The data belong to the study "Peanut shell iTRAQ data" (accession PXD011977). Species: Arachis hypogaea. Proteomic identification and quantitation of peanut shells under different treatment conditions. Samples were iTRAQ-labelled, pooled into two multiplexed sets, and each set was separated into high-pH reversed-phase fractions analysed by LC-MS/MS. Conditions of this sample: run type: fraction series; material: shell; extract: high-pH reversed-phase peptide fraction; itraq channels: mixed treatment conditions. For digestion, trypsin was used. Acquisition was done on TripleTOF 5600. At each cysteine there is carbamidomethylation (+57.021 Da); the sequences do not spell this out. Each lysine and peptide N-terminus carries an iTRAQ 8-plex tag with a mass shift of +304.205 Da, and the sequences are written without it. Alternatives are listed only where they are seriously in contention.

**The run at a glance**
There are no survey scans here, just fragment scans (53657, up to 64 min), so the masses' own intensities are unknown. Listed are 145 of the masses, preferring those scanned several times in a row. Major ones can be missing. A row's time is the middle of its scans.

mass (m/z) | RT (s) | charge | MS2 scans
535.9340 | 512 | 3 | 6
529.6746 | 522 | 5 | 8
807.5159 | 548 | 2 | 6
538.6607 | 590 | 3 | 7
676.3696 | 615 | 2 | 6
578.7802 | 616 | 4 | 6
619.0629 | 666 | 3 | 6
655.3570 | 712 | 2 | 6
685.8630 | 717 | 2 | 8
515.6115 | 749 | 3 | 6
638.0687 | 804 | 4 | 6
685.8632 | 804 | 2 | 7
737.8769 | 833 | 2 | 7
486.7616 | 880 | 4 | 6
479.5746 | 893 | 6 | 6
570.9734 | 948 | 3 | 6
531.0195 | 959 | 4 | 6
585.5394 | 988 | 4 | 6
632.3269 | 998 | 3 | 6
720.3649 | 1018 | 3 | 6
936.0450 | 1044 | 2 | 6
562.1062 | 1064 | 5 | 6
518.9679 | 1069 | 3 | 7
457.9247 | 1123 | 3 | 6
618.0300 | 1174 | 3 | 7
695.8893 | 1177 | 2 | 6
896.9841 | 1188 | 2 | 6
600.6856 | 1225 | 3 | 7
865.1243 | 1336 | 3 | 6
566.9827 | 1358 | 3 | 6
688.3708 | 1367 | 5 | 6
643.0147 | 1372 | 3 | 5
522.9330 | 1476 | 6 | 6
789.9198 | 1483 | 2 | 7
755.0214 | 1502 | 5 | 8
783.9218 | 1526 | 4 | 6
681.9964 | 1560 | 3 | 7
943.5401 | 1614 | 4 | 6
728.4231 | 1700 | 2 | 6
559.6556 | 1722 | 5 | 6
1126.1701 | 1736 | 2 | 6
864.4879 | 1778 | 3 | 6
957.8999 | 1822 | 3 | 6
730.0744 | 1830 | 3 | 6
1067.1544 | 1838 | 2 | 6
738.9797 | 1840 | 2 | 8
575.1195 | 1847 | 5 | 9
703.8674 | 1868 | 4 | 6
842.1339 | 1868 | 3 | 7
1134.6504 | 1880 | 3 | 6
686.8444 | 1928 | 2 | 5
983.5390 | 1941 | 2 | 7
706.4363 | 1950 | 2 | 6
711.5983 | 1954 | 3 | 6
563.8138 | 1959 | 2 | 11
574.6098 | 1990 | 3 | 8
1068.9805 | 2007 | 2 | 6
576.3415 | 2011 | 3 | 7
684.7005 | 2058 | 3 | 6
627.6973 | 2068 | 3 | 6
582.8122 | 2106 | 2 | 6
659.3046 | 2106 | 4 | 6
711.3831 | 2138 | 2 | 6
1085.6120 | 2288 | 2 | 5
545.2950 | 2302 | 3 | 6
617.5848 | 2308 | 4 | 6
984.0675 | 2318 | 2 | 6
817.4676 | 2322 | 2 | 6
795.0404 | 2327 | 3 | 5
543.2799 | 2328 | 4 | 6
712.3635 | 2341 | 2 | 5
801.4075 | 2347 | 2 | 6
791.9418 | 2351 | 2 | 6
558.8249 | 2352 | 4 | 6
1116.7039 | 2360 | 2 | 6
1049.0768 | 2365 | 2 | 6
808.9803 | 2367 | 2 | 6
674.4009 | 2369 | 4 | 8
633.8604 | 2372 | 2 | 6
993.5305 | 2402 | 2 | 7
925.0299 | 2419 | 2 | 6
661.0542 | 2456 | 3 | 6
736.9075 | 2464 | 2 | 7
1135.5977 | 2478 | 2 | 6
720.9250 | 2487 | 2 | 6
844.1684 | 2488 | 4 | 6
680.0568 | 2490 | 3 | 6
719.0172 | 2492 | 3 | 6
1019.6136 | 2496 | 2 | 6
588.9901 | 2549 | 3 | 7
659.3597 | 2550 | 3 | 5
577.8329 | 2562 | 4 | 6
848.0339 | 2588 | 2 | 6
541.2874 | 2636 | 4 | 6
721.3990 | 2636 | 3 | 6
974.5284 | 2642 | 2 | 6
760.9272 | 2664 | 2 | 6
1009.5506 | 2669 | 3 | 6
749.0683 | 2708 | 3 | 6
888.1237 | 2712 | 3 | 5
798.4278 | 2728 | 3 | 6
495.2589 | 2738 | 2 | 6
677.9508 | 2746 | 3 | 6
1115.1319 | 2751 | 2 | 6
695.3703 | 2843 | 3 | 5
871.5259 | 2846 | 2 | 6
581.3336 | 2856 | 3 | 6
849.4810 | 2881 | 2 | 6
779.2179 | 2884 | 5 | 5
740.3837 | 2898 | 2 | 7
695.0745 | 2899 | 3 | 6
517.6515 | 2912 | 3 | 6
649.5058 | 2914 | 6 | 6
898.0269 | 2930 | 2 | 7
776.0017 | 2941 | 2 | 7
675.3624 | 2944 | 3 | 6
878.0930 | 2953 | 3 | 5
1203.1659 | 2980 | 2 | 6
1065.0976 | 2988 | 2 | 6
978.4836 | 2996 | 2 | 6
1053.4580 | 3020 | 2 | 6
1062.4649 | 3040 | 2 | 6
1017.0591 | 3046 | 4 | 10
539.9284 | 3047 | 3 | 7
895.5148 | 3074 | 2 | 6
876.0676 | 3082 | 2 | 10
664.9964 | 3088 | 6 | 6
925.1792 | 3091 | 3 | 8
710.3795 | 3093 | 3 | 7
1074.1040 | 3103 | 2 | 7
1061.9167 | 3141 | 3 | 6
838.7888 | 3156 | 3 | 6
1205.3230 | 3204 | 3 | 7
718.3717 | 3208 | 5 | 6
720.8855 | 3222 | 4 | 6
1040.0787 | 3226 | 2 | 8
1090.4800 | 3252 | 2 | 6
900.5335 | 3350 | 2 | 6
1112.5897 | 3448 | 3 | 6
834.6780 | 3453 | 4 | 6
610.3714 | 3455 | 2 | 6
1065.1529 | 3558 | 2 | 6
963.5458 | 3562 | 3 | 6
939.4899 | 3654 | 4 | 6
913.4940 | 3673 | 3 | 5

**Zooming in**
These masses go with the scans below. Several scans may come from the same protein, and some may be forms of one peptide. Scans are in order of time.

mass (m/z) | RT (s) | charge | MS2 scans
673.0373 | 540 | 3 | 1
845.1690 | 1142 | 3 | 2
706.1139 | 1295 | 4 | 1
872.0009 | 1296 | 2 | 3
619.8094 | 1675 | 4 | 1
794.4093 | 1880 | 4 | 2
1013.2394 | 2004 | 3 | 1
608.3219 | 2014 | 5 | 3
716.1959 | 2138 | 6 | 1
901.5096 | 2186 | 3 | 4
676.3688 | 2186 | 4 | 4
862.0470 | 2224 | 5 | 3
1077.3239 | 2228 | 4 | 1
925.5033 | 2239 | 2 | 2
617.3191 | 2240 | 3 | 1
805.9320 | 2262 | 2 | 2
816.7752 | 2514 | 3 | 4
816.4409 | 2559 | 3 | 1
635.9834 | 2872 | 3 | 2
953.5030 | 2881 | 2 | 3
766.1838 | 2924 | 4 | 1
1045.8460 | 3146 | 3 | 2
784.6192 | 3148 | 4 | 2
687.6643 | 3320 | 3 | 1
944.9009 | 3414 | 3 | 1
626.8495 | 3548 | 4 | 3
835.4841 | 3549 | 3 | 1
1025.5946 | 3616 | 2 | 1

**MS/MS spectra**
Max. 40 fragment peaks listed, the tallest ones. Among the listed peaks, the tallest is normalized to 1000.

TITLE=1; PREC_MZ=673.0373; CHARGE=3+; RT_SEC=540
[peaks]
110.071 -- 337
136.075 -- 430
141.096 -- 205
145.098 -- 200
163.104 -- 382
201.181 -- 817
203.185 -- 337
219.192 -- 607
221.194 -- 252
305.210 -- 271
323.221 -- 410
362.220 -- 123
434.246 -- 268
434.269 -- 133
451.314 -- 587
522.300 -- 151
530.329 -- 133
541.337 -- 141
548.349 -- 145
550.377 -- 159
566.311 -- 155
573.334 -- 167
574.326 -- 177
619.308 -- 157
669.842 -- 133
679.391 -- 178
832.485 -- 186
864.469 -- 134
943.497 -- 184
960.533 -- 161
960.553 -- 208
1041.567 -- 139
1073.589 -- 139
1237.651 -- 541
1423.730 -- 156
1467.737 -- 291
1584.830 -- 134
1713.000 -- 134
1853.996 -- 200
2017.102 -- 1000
Peak assignments: 451.314 y1, 550.377 y2, 434.246 b1, 832.485 b4, 960.533 b5, 1237.651 b7, 669.842 b8++, 1467.737 b9, 573.334 b2-NH3, 943.497 b5-NH3, 2017.102 prec, 136.075 Imm-Y, 305.210 tag ion
Proposed peptide: ERIEQYNTEVK [0.99]
Source protein: ATP synthase subunit alpha, chloroplastic (atpA, A0A191UJ70)

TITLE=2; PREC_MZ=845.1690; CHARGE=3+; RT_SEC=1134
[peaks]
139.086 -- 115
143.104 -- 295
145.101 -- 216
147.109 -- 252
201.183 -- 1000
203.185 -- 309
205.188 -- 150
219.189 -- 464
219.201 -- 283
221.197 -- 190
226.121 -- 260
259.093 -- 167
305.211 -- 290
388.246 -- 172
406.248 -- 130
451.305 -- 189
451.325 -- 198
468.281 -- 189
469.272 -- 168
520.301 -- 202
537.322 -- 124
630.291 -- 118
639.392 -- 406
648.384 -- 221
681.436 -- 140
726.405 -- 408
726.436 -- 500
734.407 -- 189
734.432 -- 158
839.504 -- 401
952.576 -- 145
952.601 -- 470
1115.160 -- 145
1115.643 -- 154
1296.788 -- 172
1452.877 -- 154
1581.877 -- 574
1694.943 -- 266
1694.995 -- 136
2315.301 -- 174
Peak assignments: 451.325 y1, 639.392 y3, 726.436 y4, 839.504 y5, 520.301 b2, 952.601 b3, 1581.877 b8, 1694.943 b9, 468.281 y6-NH3++, 734.407 y10-NH3++, 305.211 tag ion
Proposed peptide: TNKPQFQEIISSTK [0.99]
Source protein: ATP synthase subunit alpha, chloroplastic (atpA, A0A191UJ70)

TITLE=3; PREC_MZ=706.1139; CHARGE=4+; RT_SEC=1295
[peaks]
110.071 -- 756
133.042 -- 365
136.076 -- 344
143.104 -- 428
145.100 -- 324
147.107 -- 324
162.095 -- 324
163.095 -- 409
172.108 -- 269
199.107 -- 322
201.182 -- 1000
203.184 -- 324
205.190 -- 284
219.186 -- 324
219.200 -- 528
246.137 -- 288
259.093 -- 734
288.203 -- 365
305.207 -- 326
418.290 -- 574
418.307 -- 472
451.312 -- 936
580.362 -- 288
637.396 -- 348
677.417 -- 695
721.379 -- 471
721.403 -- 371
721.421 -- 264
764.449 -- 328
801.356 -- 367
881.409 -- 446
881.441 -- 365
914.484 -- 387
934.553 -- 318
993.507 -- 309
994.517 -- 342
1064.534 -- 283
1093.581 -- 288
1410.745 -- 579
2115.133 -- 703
Peak assignments: 451.312 y1, 580.362 y2, 677.417 y3, 764.449 y4, 934.553 y6, 914.484 y13++, 418.290 b1, 721.403 b4, 881.441 b5, 994.517 b6, 1093.581 b7, 1064.534 b16-NH3++, 110.071 Imm-H, 133.042 Imm-C(cam)
Proposed peptide: LSTDCIVMQNHHFGISPEK [0.99]
Source protein: folate gamma-glutamyl hydrolase (Ahy_B08g092264, A0A444Y3F7)

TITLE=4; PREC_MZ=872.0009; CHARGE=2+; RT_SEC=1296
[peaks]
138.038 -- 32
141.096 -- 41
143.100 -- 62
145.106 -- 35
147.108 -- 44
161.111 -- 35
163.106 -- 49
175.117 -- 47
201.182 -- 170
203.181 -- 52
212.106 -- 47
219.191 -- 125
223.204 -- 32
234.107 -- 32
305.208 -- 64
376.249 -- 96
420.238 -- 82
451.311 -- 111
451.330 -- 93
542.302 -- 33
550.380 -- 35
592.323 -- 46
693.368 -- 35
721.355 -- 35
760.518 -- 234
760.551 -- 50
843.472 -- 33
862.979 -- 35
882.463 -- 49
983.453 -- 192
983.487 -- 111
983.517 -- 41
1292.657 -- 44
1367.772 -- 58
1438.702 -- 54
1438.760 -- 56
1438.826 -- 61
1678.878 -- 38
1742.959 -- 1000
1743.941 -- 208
Peak assignments: 451.311 y1, 550.380 y2, 760.518 y4, 376.249 b1, 592.323 b3, 721.355 b4, 983.453 b6, 1292.657 b9, 693.368 a4, 862.979 prec-H2O++, 1742.959 prec, 305.208 tag ion
Proposed peptide: ASEEFDPLVK [0.99]
Source protein: PDZ domain-containing protein (Ahy_B03g063395, A0A444ZX67)

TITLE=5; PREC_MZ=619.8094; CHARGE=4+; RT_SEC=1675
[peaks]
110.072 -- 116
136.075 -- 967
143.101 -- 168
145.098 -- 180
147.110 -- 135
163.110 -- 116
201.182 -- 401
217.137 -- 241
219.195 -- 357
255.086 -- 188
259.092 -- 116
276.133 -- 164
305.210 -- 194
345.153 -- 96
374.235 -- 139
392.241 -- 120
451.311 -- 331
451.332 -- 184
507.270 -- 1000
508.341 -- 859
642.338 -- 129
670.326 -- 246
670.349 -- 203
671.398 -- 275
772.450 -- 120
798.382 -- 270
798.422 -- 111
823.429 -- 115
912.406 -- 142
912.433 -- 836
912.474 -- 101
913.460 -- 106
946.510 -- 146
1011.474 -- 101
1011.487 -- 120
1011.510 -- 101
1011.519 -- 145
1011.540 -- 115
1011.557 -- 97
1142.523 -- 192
Peak assignments: 451.311 y1, 508.341 y2, 671.398 y3, 772.450 y4, 946.510 y6, 392.241 b1, 507.270 b2, 670.326 b3, 798.382 b4, 912.433 b5, 1011.510 b6, 1142.523 b7, 642.338 a3, 276.133 int FQ, 136.075 Imm-Y, 305.210 tag ion
Proposed peptide: SDYQNVMIFQSSTYGK [0.99]
Source protein: spermidine synthase (Ahy_A05g025310, A0A445D8G8)

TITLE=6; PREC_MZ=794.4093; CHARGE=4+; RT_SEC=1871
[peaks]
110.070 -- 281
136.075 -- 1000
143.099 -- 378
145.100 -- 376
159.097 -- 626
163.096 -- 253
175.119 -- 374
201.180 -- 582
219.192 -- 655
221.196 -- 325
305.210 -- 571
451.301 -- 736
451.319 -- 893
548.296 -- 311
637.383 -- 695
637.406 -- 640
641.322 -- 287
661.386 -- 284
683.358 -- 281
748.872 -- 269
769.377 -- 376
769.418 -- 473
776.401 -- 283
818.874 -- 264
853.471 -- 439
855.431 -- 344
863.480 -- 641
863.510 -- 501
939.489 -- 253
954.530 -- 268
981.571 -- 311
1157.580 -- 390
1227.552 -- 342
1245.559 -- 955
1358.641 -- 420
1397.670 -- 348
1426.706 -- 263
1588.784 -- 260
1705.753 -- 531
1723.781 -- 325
Peak assignments: 175.119 y1, 939.489 y9, 548.296 b3, 661.386 b4, 776.401 b5, 1397.670 b10, 748.872 b11++, 855.431 b13++, 110.070 Imm-H, 136.075 Imm-Y
Proposed peptide: GDALN[Deamidated]ASYYHVVNPLTNTAVGAEVTHR [0.90]
Source protein: Mitochondrial outer membrane protein porin (Ahy_B04g073346, A0A444ZQB7)

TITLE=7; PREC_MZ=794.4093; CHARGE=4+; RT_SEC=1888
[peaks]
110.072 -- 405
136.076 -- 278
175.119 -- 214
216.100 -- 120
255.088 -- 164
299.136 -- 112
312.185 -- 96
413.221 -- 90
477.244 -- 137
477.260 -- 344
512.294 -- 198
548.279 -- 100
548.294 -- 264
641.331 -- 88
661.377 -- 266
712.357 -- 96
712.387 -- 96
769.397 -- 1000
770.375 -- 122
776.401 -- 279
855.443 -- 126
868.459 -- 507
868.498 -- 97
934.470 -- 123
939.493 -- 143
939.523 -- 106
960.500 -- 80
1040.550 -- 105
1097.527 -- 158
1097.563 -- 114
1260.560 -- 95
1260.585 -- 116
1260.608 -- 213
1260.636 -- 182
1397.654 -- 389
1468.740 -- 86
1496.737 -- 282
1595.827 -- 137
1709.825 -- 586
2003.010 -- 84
Same precursor as scan 6 and at about the same time. Recurring here: that scan's b3, b4, b5, b10, y1 and y9.
Peak assignments: 175.119 y1, 413.221 y3, 512.294 y4, 641.331 y5, 712.387 y6, 769.397 y7, 868.459 y8, 939.493 y9, 1040.550 y10, 477.260 b2, 548.294 b3, 661.377 b4, 776.401 b5, 934.470 b7, 1097.527 b8, 1260.608 b9, 1397.654 b10, 1496.737 b11, 1595.827 b12, 1709.825 b13, 960.500 b15++, 2003.010 b16-H2O, 110.072 Imm-H, 136.076 Imm-Y
Proposed peptide: GDALN[Deamidated]ASYYHVVNPLTNTAVGAEVTHR [0.99]
Source protein: Mitochondrial outer membrane protein porin (Ahy_B04g073346, A0A444ZQB7)

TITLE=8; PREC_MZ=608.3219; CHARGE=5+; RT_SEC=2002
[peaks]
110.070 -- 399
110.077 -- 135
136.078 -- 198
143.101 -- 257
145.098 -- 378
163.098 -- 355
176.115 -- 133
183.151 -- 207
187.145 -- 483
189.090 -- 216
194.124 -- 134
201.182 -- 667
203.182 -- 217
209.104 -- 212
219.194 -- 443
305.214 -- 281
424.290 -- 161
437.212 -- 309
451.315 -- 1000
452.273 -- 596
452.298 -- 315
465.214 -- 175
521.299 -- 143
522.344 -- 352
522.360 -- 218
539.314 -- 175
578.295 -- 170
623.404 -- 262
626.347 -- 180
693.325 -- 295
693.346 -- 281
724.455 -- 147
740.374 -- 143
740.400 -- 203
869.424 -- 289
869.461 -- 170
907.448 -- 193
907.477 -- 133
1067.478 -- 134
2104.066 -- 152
Peak assignments: 451.315 y1, 522.360 y2, 623.404 y3, 724.455 y4, 452.273 b1, 539.314 b2, 626.347 b3, 740.400 b4, 869.424 b5, 2104.066 b17, 521.299 b2-H2O, 1067.478 b7-NH3, 424.290 a1, 437.212 int HALD, 110.070 Imm-H, 305.214 tag ion
Proposed peptide: FSSNENTLTLGAQHALDPLTTAK [0.90]
Source protein: Mitochondrial outer membrane protein porin (Ahy_B04g073346, A0A444ZQB7)

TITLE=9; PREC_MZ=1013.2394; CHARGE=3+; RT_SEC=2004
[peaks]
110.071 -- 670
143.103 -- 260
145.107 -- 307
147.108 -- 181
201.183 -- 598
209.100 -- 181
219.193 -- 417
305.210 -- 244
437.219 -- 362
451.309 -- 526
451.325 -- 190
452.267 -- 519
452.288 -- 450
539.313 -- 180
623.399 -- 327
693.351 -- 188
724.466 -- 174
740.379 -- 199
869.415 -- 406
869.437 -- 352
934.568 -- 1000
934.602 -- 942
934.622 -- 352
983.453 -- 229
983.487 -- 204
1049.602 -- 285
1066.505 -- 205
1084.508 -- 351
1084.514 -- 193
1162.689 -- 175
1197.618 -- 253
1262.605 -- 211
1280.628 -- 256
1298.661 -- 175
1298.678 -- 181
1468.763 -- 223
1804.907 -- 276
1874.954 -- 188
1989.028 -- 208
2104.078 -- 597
The same neutral mass as scan 8, at another charge and at about the same time. The peaks in common include that scan's b2, b5, b17, y1 and y3.
Peak assignments: 451.325 y1, 623.399 y3, 934.602 y6, 1049.602 y7, 1162.689 y8, 452.288 b1, 539.313 b2, 740.379 b4, 869.437 b5, 983.487 b6, 1084.514 b7, 1197.618 b8, 1298.661 b9, 1468.763 b11, 1804.907 b14, 1989.028 b16, 2104.078 b17, 1066.505 b7-H2O, 1280.628 b9-H2O, 437.219 int HALD, 110.071 Imm-H
Proposed peptide: FSSNENTLTLGAQHALDPLTTAK [0.99]
Source protein: Mitochondrial outer membrane protein porin (Ahy_B04g073346, A0A444ZQB7)

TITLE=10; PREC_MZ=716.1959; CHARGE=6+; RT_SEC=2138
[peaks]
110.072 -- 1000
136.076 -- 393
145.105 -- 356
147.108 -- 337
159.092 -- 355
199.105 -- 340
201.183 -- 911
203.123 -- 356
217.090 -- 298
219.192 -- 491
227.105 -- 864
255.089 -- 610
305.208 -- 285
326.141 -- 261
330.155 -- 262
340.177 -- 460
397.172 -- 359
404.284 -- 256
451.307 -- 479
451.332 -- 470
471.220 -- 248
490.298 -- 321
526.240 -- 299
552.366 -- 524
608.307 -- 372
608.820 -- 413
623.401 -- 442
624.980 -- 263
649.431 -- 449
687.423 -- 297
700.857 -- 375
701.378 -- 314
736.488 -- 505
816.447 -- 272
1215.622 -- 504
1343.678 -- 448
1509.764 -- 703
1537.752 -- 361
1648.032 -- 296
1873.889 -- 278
Peak assignments: 552.366 y2, 623.401 y3, 736.488 y4, 816.447 b4, 1215.622 b9, 608.307 b9++, 1343.678 b10, 700.857 b11++, 1537.752 b12, 624.980 b15+++, 1509.764 a12, 110.072 Imm-H, 136.076 Imm-Y
Proposed peptide: RPEEVGAGDQGHMFGYATDETPELMPLSHVLATK [0.90]
Source protein: S-adenosylmethionine synthase (Ahy_B06g080772, A0A444YIX8)

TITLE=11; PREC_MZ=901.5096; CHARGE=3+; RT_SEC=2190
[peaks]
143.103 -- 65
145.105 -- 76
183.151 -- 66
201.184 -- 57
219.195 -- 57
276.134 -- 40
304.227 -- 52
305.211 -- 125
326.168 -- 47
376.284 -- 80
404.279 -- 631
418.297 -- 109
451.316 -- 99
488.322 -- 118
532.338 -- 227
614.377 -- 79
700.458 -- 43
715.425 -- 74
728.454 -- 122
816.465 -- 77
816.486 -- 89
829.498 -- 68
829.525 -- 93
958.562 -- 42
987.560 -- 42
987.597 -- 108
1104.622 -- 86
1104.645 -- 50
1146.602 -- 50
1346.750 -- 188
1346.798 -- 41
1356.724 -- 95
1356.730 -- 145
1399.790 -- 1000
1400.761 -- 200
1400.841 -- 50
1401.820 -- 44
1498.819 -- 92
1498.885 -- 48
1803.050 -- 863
Peak assignments: 451.316 y1, 614.377 y2, 715.425 y3, 816.486 y4, 1146.602 y7, 1356.730 y9, 418.297 b1, 532.338 b2, 728.454 b4, 829.498 b5, 1104.645 b7, 1346.750 b9, 958.562 b6-H2O, 326.168 int PID, 305.211 tag ion
Proposed peptide: INPVTFQLEPIDNTTTYK [0.99]
Source protein: Patatin (Ahy_Scaffold1g107416, A0A444WVN5)

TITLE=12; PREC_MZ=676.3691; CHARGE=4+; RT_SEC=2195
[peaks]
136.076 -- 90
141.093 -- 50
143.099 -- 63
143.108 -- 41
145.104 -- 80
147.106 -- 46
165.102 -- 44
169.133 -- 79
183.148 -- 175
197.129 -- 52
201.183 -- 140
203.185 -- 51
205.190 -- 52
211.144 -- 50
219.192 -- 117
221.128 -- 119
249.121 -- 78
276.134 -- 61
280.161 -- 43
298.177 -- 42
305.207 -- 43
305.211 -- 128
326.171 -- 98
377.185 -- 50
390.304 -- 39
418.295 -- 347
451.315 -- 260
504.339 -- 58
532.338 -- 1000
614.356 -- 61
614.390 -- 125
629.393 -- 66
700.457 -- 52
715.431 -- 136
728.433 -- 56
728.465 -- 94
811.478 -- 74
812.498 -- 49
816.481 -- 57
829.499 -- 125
Same neutral mass as scan 11, in a different charge state and at about the same time. Recurring here: that scan's b1, b2, b4, b5, y1, y2, y3 and y4.
Peak assignments: 451.315 y1, 614.390 y2, 715.431 y3, 816.481 y4, 418.295 b1, 532.338 b2, 629.393 b3, 728.465 b4, 829.499 b5, 812.498 b5-NH3, 390.304 a1, 504.339 a2, 169.133 int PV-CO, 183.148 int PI-CO, 197.129 int PV, 211.144 int PI, 276.134 int FQ, 298.177 int PVT, 326.171 int PID, 377.185 int TFQ, 136.076 Imm-Y, 305.211 tag ion
Proposed peptide: INPVTFQLEPIDNTTTYK [0.99]
Source protein: Patatin (Ahy_Scaffold1g107416, A0A444WVN5)

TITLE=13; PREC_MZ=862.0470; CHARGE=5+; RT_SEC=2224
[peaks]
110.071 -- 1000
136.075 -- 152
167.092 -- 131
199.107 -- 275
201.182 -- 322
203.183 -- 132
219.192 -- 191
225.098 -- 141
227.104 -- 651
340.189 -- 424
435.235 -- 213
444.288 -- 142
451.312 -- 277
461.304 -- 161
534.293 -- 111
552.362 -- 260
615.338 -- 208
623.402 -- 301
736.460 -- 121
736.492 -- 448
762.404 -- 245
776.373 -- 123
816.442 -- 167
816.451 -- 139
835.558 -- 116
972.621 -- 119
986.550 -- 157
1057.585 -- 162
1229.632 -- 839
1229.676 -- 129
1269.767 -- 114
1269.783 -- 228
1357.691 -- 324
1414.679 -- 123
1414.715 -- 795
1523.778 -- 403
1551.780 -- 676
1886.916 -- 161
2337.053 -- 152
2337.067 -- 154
Peak assignments: 451.312 y1, 552.362 y2, 623.402 y3, 736.492 y4, 835.558 y5, 972.621 y6, 1269.783 y9, 816.451 b4, 986.550 b6, 1057.585 b7, 1229.632 b9, 1357.691 b10, 1414.715 b11, 1551.780 b12, 1886.916 b15, 2337.067 b19, 1523.778 a12, 199.107 int TP, 225.098 int SH, 227.104 int PE, 435.235 int PLSH, 110.071 Imm-H, 136.075 Imm-Y
Proposed peptide: RPEEIGAGDQGHMFGYATDETPELMPLSHVLATK [0.90]
Source protein: a variant or close relative of S-adenosylmethionine synthase (Ahy_B06g080772, A0A444YIX8)

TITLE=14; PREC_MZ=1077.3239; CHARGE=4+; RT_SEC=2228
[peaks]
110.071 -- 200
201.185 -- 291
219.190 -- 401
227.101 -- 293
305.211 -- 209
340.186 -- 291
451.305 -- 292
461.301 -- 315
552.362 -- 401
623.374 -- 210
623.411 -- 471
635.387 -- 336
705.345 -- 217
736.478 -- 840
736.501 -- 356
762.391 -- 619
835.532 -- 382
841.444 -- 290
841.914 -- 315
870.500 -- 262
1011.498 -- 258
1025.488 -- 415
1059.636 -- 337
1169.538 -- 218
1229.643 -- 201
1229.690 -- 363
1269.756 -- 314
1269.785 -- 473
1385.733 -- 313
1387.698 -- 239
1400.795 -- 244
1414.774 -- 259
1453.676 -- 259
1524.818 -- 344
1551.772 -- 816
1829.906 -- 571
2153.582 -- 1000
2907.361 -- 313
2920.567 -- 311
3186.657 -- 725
The same neutral mass as scan 13, in a different charge state and at about the same time. Shared peaks include scan 13's b9, b12, y2, y3, y4 and y9.
Peak assignments: 552.362 y2, 623.411 y3, 736.478 y4, 1059.636 y7, 1269.785 y9, 635.387 y9++, 870.500 y13++, 1229.643 b9, 1551.772 b12, 841.914 b13++, 1829.906 b14, 1025.488 b16++, 1453.676 b24++, 2153.582 prec++, 340.186 int PEL, 110.071 Imm-H, 305.211 tag ion
Proposed peptide: RPEEIGAGDQGHMFGYATDETPELMPLSHVLATK [0.90]
Source protein: a variant or close relative of S-adenosylmethionine synthase (Ahy_B06g080772, A0A444YIX8)

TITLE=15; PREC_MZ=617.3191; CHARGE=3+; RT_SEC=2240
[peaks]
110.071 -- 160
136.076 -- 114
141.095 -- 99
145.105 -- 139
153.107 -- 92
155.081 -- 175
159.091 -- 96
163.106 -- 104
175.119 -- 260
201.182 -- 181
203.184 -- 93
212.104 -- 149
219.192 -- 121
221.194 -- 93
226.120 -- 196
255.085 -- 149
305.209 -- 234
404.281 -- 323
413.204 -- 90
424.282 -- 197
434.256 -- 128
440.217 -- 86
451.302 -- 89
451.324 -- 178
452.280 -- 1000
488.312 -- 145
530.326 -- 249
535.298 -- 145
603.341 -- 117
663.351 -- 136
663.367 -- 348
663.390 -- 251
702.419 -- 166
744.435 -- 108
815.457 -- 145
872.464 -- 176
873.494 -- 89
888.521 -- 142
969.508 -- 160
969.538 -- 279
Peak assignments: 175.119 y1, 530.326 y4, 744.435 y6, 815.457 y7, 969.538 y9, 452.280 b1, 663.367 b3, 424.282 a1, 226.120 int PGA, 440.217 int PGAVD
Proposed peptide: FPNMSPGAVDLLER [0.99]
Source protein: Mitogen-activated protein kinase (Ahy_A04g018111, A0A444ZMP3)

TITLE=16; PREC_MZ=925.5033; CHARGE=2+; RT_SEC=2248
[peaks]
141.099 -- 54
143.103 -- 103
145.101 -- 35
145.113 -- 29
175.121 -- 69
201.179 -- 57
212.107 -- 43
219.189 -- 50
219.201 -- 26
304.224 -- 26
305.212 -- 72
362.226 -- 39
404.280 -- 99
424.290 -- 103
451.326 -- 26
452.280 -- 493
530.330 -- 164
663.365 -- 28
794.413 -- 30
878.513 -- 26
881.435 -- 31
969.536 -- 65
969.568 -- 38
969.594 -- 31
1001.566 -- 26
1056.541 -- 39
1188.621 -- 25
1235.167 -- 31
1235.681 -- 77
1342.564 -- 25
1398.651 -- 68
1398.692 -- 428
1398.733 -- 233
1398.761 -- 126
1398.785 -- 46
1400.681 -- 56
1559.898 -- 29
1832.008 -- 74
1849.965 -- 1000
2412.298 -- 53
The same neutral mass as scan 15, at another charge and at about the same time. The peaks in common include that scan's b1, b3, y1, y4 and y9.
Peak assignments: 175.121 y1, 530.330 y4, 969.536 y9, 1398.692 y13, 452.280 b1, 663.365 b3, 794.413 b4, 881.435 b5, 1188.621 b9-NH3, 424.290 a1, 1849.965 prec, 305.212 tag ion
Proposed peptide: FPNMSPGAVDLLER [0.90]
Source protein: Mitogen-activated protein kinase (Ahy_A04g018111, A0A444ZMP3)

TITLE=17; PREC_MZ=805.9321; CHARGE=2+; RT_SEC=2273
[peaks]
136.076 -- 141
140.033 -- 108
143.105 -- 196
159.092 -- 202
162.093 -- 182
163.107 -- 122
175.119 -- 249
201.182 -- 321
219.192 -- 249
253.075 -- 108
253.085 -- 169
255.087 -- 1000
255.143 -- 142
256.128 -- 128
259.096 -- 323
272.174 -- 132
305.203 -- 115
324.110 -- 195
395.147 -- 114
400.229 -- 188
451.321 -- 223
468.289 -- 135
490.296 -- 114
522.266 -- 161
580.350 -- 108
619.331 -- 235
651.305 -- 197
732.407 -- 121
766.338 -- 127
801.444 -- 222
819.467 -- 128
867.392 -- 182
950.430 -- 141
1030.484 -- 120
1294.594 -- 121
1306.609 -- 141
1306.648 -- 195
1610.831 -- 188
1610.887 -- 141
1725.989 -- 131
Peak assignments: 175.119 y1, 272.174 y2, 400.229 y3, 1030.484 y8, 255.143 y2-NH3, 136.076 Imm-Y, 159.092 Imm-W
Proposed peptide: YLTWLDDQPR [0.90]
Source protein: Glycosyltransferase (Ahy_A04g017640, A0A445DBM1)

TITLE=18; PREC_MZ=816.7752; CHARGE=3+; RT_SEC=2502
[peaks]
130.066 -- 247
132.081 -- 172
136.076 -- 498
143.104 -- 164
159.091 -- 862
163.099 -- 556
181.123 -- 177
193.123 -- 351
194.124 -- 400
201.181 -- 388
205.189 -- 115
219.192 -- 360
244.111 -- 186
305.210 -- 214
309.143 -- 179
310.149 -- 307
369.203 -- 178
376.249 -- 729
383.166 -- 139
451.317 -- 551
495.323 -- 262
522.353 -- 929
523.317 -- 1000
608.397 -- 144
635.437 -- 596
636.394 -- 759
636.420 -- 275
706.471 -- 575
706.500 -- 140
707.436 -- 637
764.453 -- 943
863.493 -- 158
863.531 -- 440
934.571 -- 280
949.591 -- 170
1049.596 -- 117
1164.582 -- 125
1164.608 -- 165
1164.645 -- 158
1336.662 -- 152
Peak assignments: 451.317 y1, 522.353 y2, 635.437 y3, 706.471 y4, 949.591 y6, 376.249 b1, 523.317 b2, 636.394 b3, 707.436 b4, 764.453 b5, 863.531 b6, 934.571 b7, 1049.596 b8, 1164.608 b9, 1336.662 b11, 495.323 a2, 608.397 a3, 136.076 Imm-Y, 159.091 Imm-W, 305.210 tag ion
Proposed peptide: AFIAGVADDN[Deamidated]GYGWAIAK [0.90]
Source protein: Enoyl-[acyl-carrier-protein] reductase [NADH], chloroplastic (ENR1-3, D8KXZ8)

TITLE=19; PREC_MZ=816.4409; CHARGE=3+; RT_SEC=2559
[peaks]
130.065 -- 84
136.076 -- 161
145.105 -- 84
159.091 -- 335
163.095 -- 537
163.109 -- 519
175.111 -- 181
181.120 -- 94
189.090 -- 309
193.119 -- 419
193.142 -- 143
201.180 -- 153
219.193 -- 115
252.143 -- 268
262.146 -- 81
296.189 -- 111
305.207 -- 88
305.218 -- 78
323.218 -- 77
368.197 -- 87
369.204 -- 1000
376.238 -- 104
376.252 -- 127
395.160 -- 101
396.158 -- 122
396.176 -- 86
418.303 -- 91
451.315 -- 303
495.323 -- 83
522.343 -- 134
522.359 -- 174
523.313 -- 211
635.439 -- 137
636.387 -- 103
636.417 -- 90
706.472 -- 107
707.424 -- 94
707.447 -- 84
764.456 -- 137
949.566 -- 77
Against scan 18, the neutral mass is about 1.00 Da lighter. Recurring here: that scan's b2, b3, b4, b5, y1, y2, y3 and y4.
Peak assignments: 451.315 y1, 522.359 y2, 635.439 y3, 706.472 y4, 949.566 y6, 376.252 b1, 523.313 b2, 636.387 b3, 707.447 b4, 764.456 b5, 495.323 a2, 136.076 Imm-Y, 159.091 Imm-W
Proposed peptide: AFIAGVADDNGYGWAIAK [0.99]
Source protein: Enoyl-[acyl-carrier-protein] reductase [NADH], chloroplastic (ENR1-3, D8KXZ8)

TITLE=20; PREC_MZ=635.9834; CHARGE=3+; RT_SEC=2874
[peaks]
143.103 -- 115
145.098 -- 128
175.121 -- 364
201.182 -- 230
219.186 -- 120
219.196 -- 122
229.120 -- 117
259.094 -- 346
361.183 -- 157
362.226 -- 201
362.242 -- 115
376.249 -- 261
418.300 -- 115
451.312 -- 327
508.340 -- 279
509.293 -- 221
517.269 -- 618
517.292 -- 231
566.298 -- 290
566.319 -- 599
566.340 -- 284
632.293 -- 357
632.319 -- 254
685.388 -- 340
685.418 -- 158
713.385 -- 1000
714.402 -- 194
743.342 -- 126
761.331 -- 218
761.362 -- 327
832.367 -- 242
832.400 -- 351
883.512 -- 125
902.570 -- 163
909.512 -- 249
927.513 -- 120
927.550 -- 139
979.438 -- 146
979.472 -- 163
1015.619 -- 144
Peak assignments: 175.121 y1, 361.183 y3, 517.269 y5, 632.293 y6, 761.331 y7, 832.367 y8, 979.438 y9, 362.226 b1, 509.293 b2, 566.319 b3, 713.385 b4, 927.513 b6, 743.342 y7-H2O, 909.512 b6-H2O, 685.388 a4
Proposed peptide: GFGFITFAEDGVADR [0.99]
Source protein: RRM domain-containing protein (Ahy_A09g043591, A0A445BIM5)

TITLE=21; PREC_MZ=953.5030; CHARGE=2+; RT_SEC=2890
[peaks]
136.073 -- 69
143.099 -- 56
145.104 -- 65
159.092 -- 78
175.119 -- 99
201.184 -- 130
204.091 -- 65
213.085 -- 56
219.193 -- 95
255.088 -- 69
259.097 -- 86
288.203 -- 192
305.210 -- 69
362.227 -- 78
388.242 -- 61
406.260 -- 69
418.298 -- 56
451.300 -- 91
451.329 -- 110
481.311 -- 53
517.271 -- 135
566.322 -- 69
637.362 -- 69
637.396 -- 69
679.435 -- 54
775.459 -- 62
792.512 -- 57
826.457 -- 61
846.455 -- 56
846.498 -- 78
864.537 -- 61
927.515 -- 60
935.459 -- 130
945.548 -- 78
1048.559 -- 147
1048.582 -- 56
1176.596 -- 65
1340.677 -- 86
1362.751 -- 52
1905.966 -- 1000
Same neutral mass as scan 20, in a different charge state and at about the same time. The peaks in common include that scan's b1, b3, b6, y1 and y5.
Peak assignments: 175.119 y1, 517.271 y5, 362.227 b1, 566.322 b3, 927.515 b6, 481.311 a2, 1905.966 prec, 305.210 tag ion
Proposed peptide: GFGFITFAEDGVADR [0.90]
Source protein: RRM domain-containing protein (Ahy_A09g043591, A0A445BIM5)

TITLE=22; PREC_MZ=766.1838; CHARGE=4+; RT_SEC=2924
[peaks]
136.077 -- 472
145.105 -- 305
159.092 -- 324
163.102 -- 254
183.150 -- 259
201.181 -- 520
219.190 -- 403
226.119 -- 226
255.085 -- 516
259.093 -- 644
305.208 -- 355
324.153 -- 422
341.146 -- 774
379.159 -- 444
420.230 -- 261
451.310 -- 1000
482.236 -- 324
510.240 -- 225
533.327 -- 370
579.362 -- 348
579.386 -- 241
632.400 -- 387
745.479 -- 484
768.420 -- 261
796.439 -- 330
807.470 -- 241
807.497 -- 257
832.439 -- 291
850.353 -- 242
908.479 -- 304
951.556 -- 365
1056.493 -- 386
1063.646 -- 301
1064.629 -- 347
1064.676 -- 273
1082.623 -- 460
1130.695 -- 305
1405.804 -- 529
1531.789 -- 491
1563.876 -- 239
Peak assignments: 451.310 y1, 579.386 y2, 807.497 y4, 1130.695 y7, 533.327 b2, 632.400 b3, 745.479 b4, 1405.804 b10, 796.439 b11++, 951.556 b6-H2O, 1064.629 b7-H2O, 341.146 int PQD, 510.240 int PPEW, 159.092 Imm-W
Proposed peptide: DIVLHSLPPEWPQDPLLDIQK [0.90]
Source protein: Ketose-bisphosphate aldolase class-II family protein (DS421_19g645800, A0A6B9V6H0)

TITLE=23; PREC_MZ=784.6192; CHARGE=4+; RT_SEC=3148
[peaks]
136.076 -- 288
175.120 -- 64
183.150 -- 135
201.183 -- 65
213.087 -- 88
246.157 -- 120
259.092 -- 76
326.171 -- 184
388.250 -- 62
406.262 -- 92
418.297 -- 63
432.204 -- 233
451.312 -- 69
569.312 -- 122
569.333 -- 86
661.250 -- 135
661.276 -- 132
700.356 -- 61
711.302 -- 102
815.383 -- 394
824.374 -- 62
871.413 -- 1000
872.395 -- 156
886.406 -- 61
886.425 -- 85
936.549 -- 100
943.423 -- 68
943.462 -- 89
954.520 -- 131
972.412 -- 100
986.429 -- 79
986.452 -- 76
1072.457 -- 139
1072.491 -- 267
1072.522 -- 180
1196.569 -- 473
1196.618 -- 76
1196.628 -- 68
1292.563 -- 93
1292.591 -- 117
Peak assignments: 175.120 y1, 432.204 y3, 661.276 y5, 871.413 y7, 986.429 y8, 1196.569 y10, 406.262 b1, 569.333 b2, 700.356 b3, 815.383 b4, 886.425 b5, 943.462 b6, 1072.491 b7, 1292.591 b9, 213.087 int DP, 326.171 int PLD, 136.076 Imm-Y
Proposed peptide: TYMDAGEYGFGLQAMPLDPLNDCPR [0.99]
Source protein: Amine oxidase (Ahy_B08g090339, A0A444Y056)

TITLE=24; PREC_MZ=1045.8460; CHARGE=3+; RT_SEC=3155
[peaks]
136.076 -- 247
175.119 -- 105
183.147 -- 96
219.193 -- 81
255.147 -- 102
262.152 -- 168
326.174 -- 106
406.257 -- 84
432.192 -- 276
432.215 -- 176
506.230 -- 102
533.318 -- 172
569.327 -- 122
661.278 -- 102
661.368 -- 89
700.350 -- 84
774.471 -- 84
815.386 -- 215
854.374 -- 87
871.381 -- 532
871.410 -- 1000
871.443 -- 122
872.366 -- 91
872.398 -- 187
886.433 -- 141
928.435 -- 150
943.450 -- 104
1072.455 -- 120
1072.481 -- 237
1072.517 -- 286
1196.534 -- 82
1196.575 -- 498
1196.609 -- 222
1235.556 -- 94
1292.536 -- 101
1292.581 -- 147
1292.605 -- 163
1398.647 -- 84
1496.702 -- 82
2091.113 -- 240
Same neutral mass as scan 23, at another charge and at about the same time. The peaks in common include that scan's b5, b6, b7, b9, y1, y5, y7 and y10.
Peak assignments: 175.119 y1, 661.278 y5, 871.410 y7, 1196.575 y10, 1398.647 y12, 406.257 b1, 569.327 b2, 700.350 b3, 815.386 b4, 886.433 b5, 943.450 b6, 1072.481 b7, 1235.556 b8, 1292.581 b9, 255.147 y2-NH3, 854.374 y7-NH3, 326.174 int PLD, 136.076 Imm-Y
Proposed peptide: TYMDAGEYGFGLQAMPLDPLNDCPR [0.99]
Source protein: Amine oxidase (Ahy_B08g090339, A0A444Y056)

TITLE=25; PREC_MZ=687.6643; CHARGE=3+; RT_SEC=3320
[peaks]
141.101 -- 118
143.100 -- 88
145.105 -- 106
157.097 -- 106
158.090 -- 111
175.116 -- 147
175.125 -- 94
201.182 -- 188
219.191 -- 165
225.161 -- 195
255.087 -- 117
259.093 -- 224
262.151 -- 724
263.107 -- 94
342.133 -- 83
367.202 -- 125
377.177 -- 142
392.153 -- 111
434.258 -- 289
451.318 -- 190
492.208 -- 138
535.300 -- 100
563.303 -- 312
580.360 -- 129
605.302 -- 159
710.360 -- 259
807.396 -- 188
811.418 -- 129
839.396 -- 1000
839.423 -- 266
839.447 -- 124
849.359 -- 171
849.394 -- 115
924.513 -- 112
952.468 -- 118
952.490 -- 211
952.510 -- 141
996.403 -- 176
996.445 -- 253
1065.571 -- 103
Peak assignments: 175.116 y1, 262.151 y2, 377.177 y3, 492.208 y4, 849.359 y7, 996.445 y8, 434.258 b1, 563.303 b2, 710.360 b3, 839.396 b4, 952.490 b5, 1065.571 b6, 158.090 y1-NH3, 535.300 a2, 811.418 a4
Proposed peptide: EEFELIFDELDDSR [0.99]
Source protein: EF-hand domain-containing protein (Ahy_B08g093496, A0A444Y688)

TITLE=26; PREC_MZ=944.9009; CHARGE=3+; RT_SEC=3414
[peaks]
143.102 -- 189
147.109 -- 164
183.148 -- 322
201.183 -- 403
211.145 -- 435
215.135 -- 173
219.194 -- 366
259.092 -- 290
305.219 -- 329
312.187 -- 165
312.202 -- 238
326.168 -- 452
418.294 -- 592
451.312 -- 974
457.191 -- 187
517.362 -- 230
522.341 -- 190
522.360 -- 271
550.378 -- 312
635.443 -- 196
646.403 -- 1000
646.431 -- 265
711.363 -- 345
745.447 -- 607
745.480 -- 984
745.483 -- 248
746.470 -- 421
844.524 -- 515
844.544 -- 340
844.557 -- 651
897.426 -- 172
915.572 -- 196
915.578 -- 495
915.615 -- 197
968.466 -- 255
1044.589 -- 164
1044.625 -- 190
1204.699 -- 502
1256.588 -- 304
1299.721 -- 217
Peak assignments: 451.312 y1, 522.360 y2, 635.443 y3, 1204.699 y8, 1044.589 y17++, 418.294 b1, 517.362 b2, 646.403 b3, 745.480 b4, 844.544 b5, 915.578 b6, 1044.625 b7, 1299.721 b10-H2O, 183.148 int PL-CO, 211.145 int PL, 259.092 int EE, 457.191 int PTEE
Proposed peptide: IVEVVAETTAPLTPTEELLAK [0.99]
Source protein: NAD(P)-binding domain-containing protein (Ahy_B03g068152, A0A445A8S7)

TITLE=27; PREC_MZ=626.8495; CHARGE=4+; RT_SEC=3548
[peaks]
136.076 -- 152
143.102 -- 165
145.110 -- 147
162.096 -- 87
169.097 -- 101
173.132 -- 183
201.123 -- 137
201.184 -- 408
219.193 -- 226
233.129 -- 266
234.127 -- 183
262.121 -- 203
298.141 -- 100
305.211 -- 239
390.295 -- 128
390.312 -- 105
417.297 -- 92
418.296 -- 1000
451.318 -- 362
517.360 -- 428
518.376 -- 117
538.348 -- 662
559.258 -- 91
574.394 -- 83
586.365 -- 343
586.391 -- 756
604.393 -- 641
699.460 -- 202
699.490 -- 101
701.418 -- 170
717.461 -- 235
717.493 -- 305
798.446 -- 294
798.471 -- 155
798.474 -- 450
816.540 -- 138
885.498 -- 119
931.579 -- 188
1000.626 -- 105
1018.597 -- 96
Peak assignments: 451.318 y1, 538.348 y2, 701.418 y3, 798.471 y4, 885.498 y5, 418.296 b1, 517.360 b2, 604.393 b3, 717.493 b4, 816.540 b5, 931.579 b6, 1018.597 b7, 586.391 b3-H2O, 699.460 b4-H2O, 390.295 a1, 201.123 int SL, 262.121 int NF, 136.076 Imm-Y, 305.211 tag ion
Proposed peptide: LVSLVDSLNFNLSPYSK [0.99]
Source protein: GDSL esterase/lipase (Ahy_A10g051274, A0A445BCB9)

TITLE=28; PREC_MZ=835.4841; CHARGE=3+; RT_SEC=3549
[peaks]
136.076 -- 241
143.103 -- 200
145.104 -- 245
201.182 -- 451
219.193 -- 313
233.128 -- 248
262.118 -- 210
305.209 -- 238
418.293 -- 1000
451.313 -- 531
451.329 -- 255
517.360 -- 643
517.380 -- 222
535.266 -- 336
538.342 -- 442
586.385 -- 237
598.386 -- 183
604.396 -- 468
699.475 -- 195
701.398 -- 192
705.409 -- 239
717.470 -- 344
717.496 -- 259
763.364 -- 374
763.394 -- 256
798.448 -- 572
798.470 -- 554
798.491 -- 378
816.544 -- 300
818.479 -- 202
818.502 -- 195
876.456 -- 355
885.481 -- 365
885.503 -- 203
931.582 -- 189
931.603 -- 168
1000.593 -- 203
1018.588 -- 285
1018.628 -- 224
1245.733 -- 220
The same neutral mass as scan 27, in a different charge state and at about the same time. Shared peaks include scan 27's b2, b3, b5, b6, y1, y2, y4 and y5.
Peak assignments: 451.313 y1, 538.342 y2, 798.470 y4, 885.503 y5, 418.293 b1, 517.360 b2, 604.396 b3, 717.470 b4, 816.544 b5, 931.582 b6, 1018.628 b7, 1245.733 b9, 885.481 y13-H2O++, 586.385 b3-H2O, 699.475 b4-H2O, 1000.593 b7-H2O, 262.118 int NF, 136.076 Imm-Y, 305.209 tag ion
Proposed peptide: LVSLVDSLNFNLSPYSK [0.99]
Source protein: GDSL esterase/lipase (Ahy_A10g051274, A0A445BCB9)

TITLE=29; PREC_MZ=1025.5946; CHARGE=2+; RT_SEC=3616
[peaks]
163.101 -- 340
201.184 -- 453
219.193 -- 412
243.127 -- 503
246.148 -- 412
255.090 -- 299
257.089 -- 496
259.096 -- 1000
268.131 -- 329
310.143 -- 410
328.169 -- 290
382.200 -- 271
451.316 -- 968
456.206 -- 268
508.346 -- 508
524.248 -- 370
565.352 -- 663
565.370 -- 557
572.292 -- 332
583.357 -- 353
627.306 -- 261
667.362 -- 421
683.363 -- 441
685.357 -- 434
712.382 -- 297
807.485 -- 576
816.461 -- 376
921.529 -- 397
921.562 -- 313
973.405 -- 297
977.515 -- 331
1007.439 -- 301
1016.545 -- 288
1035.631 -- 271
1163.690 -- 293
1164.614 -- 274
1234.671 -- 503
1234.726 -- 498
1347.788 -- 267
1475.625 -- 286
Peak assignments: 451.316 y1, 508.346 y2, 565.352 y3, 807.485 y5, 921.529 y6, 1234.671 y9, 1347.788 y10, 816.461 y13-NH3++
Proposed peptide: PSTLLAELNEIGGK [0.99]
Source protein: argininosuccinate synthase (Ahy_B04g071220, A0A444ZK96)

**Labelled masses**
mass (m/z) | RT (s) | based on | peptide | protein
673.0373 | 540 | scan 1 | ERIEQYNTEVK | atpA
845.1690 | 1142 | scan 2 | TNKPQFQEIISSTK | atpA
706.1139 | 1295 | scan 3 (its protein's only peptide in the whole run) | LSTDCIVMQNHHFGISPEK | folate gamma-glutamyl hydrolase (A0A444Y3F7) (rests on one peptide)
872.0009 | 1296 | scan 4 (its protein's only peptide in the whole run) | ASEEFDPLVK | PDZ domain-containing protein (A0A444ZX67) (rests on one peptide)
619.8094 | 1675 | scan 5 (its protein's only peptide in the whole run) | SDYQNVMIFQSSTYGK | spermidine synthase (A0A445D8G8) (rests on one peptide)
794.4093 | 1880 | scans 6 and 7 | GDALN[Deamidated]ASYYHVVNPLTNTAVGAEVTHR | Mitochondrial outer membrane protein porin (A0A444ZQB7)
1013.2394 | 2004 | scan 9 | FSSNENTLTLGAQHALDPLTTAK | Mitochondrial outer membrane protein porin (A0A444ZQB7)
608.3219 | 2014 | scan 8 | FSSNENTLTLGAQHALDPLTTAK | Mitochondrial outer membrane protein porin (A0A444ZQB7)
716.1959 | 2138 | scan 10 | RPEEVGAGDQGHMFGYATDETPELMPLSHVLATK | S-adenosylmethionine synthase (A0A444YIX8)
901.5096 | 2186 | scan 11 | INPVTFQLEPIDNTTTYK | Patatin (A0A444WVN5)
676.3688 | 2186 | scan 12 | INPVTFQLEPIDNTTTYK | Patatin (A0A444WVN5)
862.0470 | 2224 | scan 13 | RPEEIGAGDQGHMFGYATDETPELMPLSHVLATK | a variant or close relative of S-adenosylmethionine synthase (A0A444YIX8)
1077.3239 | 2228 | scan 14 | RPEEIGAGDQGHMFGYATDETPELMPLSHVLATK | a variant or close relative of S-adenosylmethionine synthase (A0A444YIX8)
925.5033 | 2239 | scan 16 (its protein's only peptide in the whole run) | FPNMSPGAVDLLER | Mitogen-activated protein kinase (A0A444ZMP3) (rests on one peptide)
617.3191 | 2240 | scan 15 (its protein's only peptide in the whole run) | FPNMSPGAVDLLER | Mitogen-activated protein kinase (A0A444ZMP3) (rests on one peptide)
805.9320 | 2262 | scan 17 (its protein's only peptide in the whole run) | YLTWLDDQPR | Glycosyltransferase (A0A445DBM1) (rests on one peptide)
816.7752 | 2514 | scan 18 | AFIAGVADDN[Deamidated]GYGWAIAK | ENR1-3
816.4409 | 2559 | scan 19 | AFIAGVADDNGYGWAIAK | ENR1-3
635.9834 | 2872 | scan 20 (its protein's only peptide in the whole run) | GFGFITFAEDGVADR | RRM domain-containing protein (A0A445BIM5) (rests on one peptide)
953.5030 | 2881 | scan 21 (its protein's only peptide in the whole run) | GFGFITFAEDGVADR | RRM domain-containing protein (A0A445BIM5) (rests on one peptide)
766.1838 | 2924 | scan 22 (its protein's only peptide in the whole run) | DIVLHSLPPEWPQDPLLDIQK | Ketose-bisphosphate aldolase class-II family protein (A0A6B9V6H0) (rests on one peptide)
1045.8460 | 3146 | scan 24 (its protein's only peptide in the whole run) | TYMDAGEYGFGLQAMPLDPLNDCPR | Amine oxidase (A0A444Y056) (rests on one peptide)
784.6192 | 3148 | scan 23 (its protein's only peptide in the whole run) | TYMDAGEYGFGLQAMPLDPLNDCPR | Amine oxidase (A0A444Y056) (rests on one peptide)
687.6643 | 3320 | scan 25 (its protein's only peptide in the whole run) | EEFELIFDELDDSR | EF-hand domain-containing protein (A0A444Y688) (rests on one peptide)
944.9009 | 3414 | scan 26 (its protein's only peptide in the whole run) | IVEVVAETTAPLTPTEELLAK | NAD(P)-binding domain-containing protein (A0A445A8S7) (rests on one peptide)
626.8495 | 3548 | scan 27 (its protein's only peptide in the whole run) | LVSLVDSLNFNLSPYSK | GDSL esterase/lipase (A0A445BCB9) (rests on one peptide)
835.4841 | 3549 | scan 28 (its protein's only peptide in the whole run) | LVSLVDSLNFNLSPYSK | GDSL esterase/lipase (A0A445BCB9) (rests on one peptide)
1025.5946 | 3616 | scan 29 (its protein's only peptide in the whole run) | PSTLLAELNEIGGK | argininosuccinate synthase (A0A444ZK96) (rests on one peptide)

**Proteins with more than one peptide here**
- Scans 1 and 2: 2 peptides of ATP synthase subunit alpha, chloroplastic (atpA, A0A191UJ70). These scans cover residues 15-25 and 467-480 of its 510 residues.
- Scans 6, 7, 8 and 9: 2 peptides of Mitochondrial outer membrane protein porin (Ahy_B04g073346, A0A444ZQB7). These scans cover residues 179-228 of its 366 residues.
- Scans 10, 13 and 14: 2 peptides of S-adenosylmethionine synthase (Ahy_B06g080772, A0A444YIX8) or of its close relatives.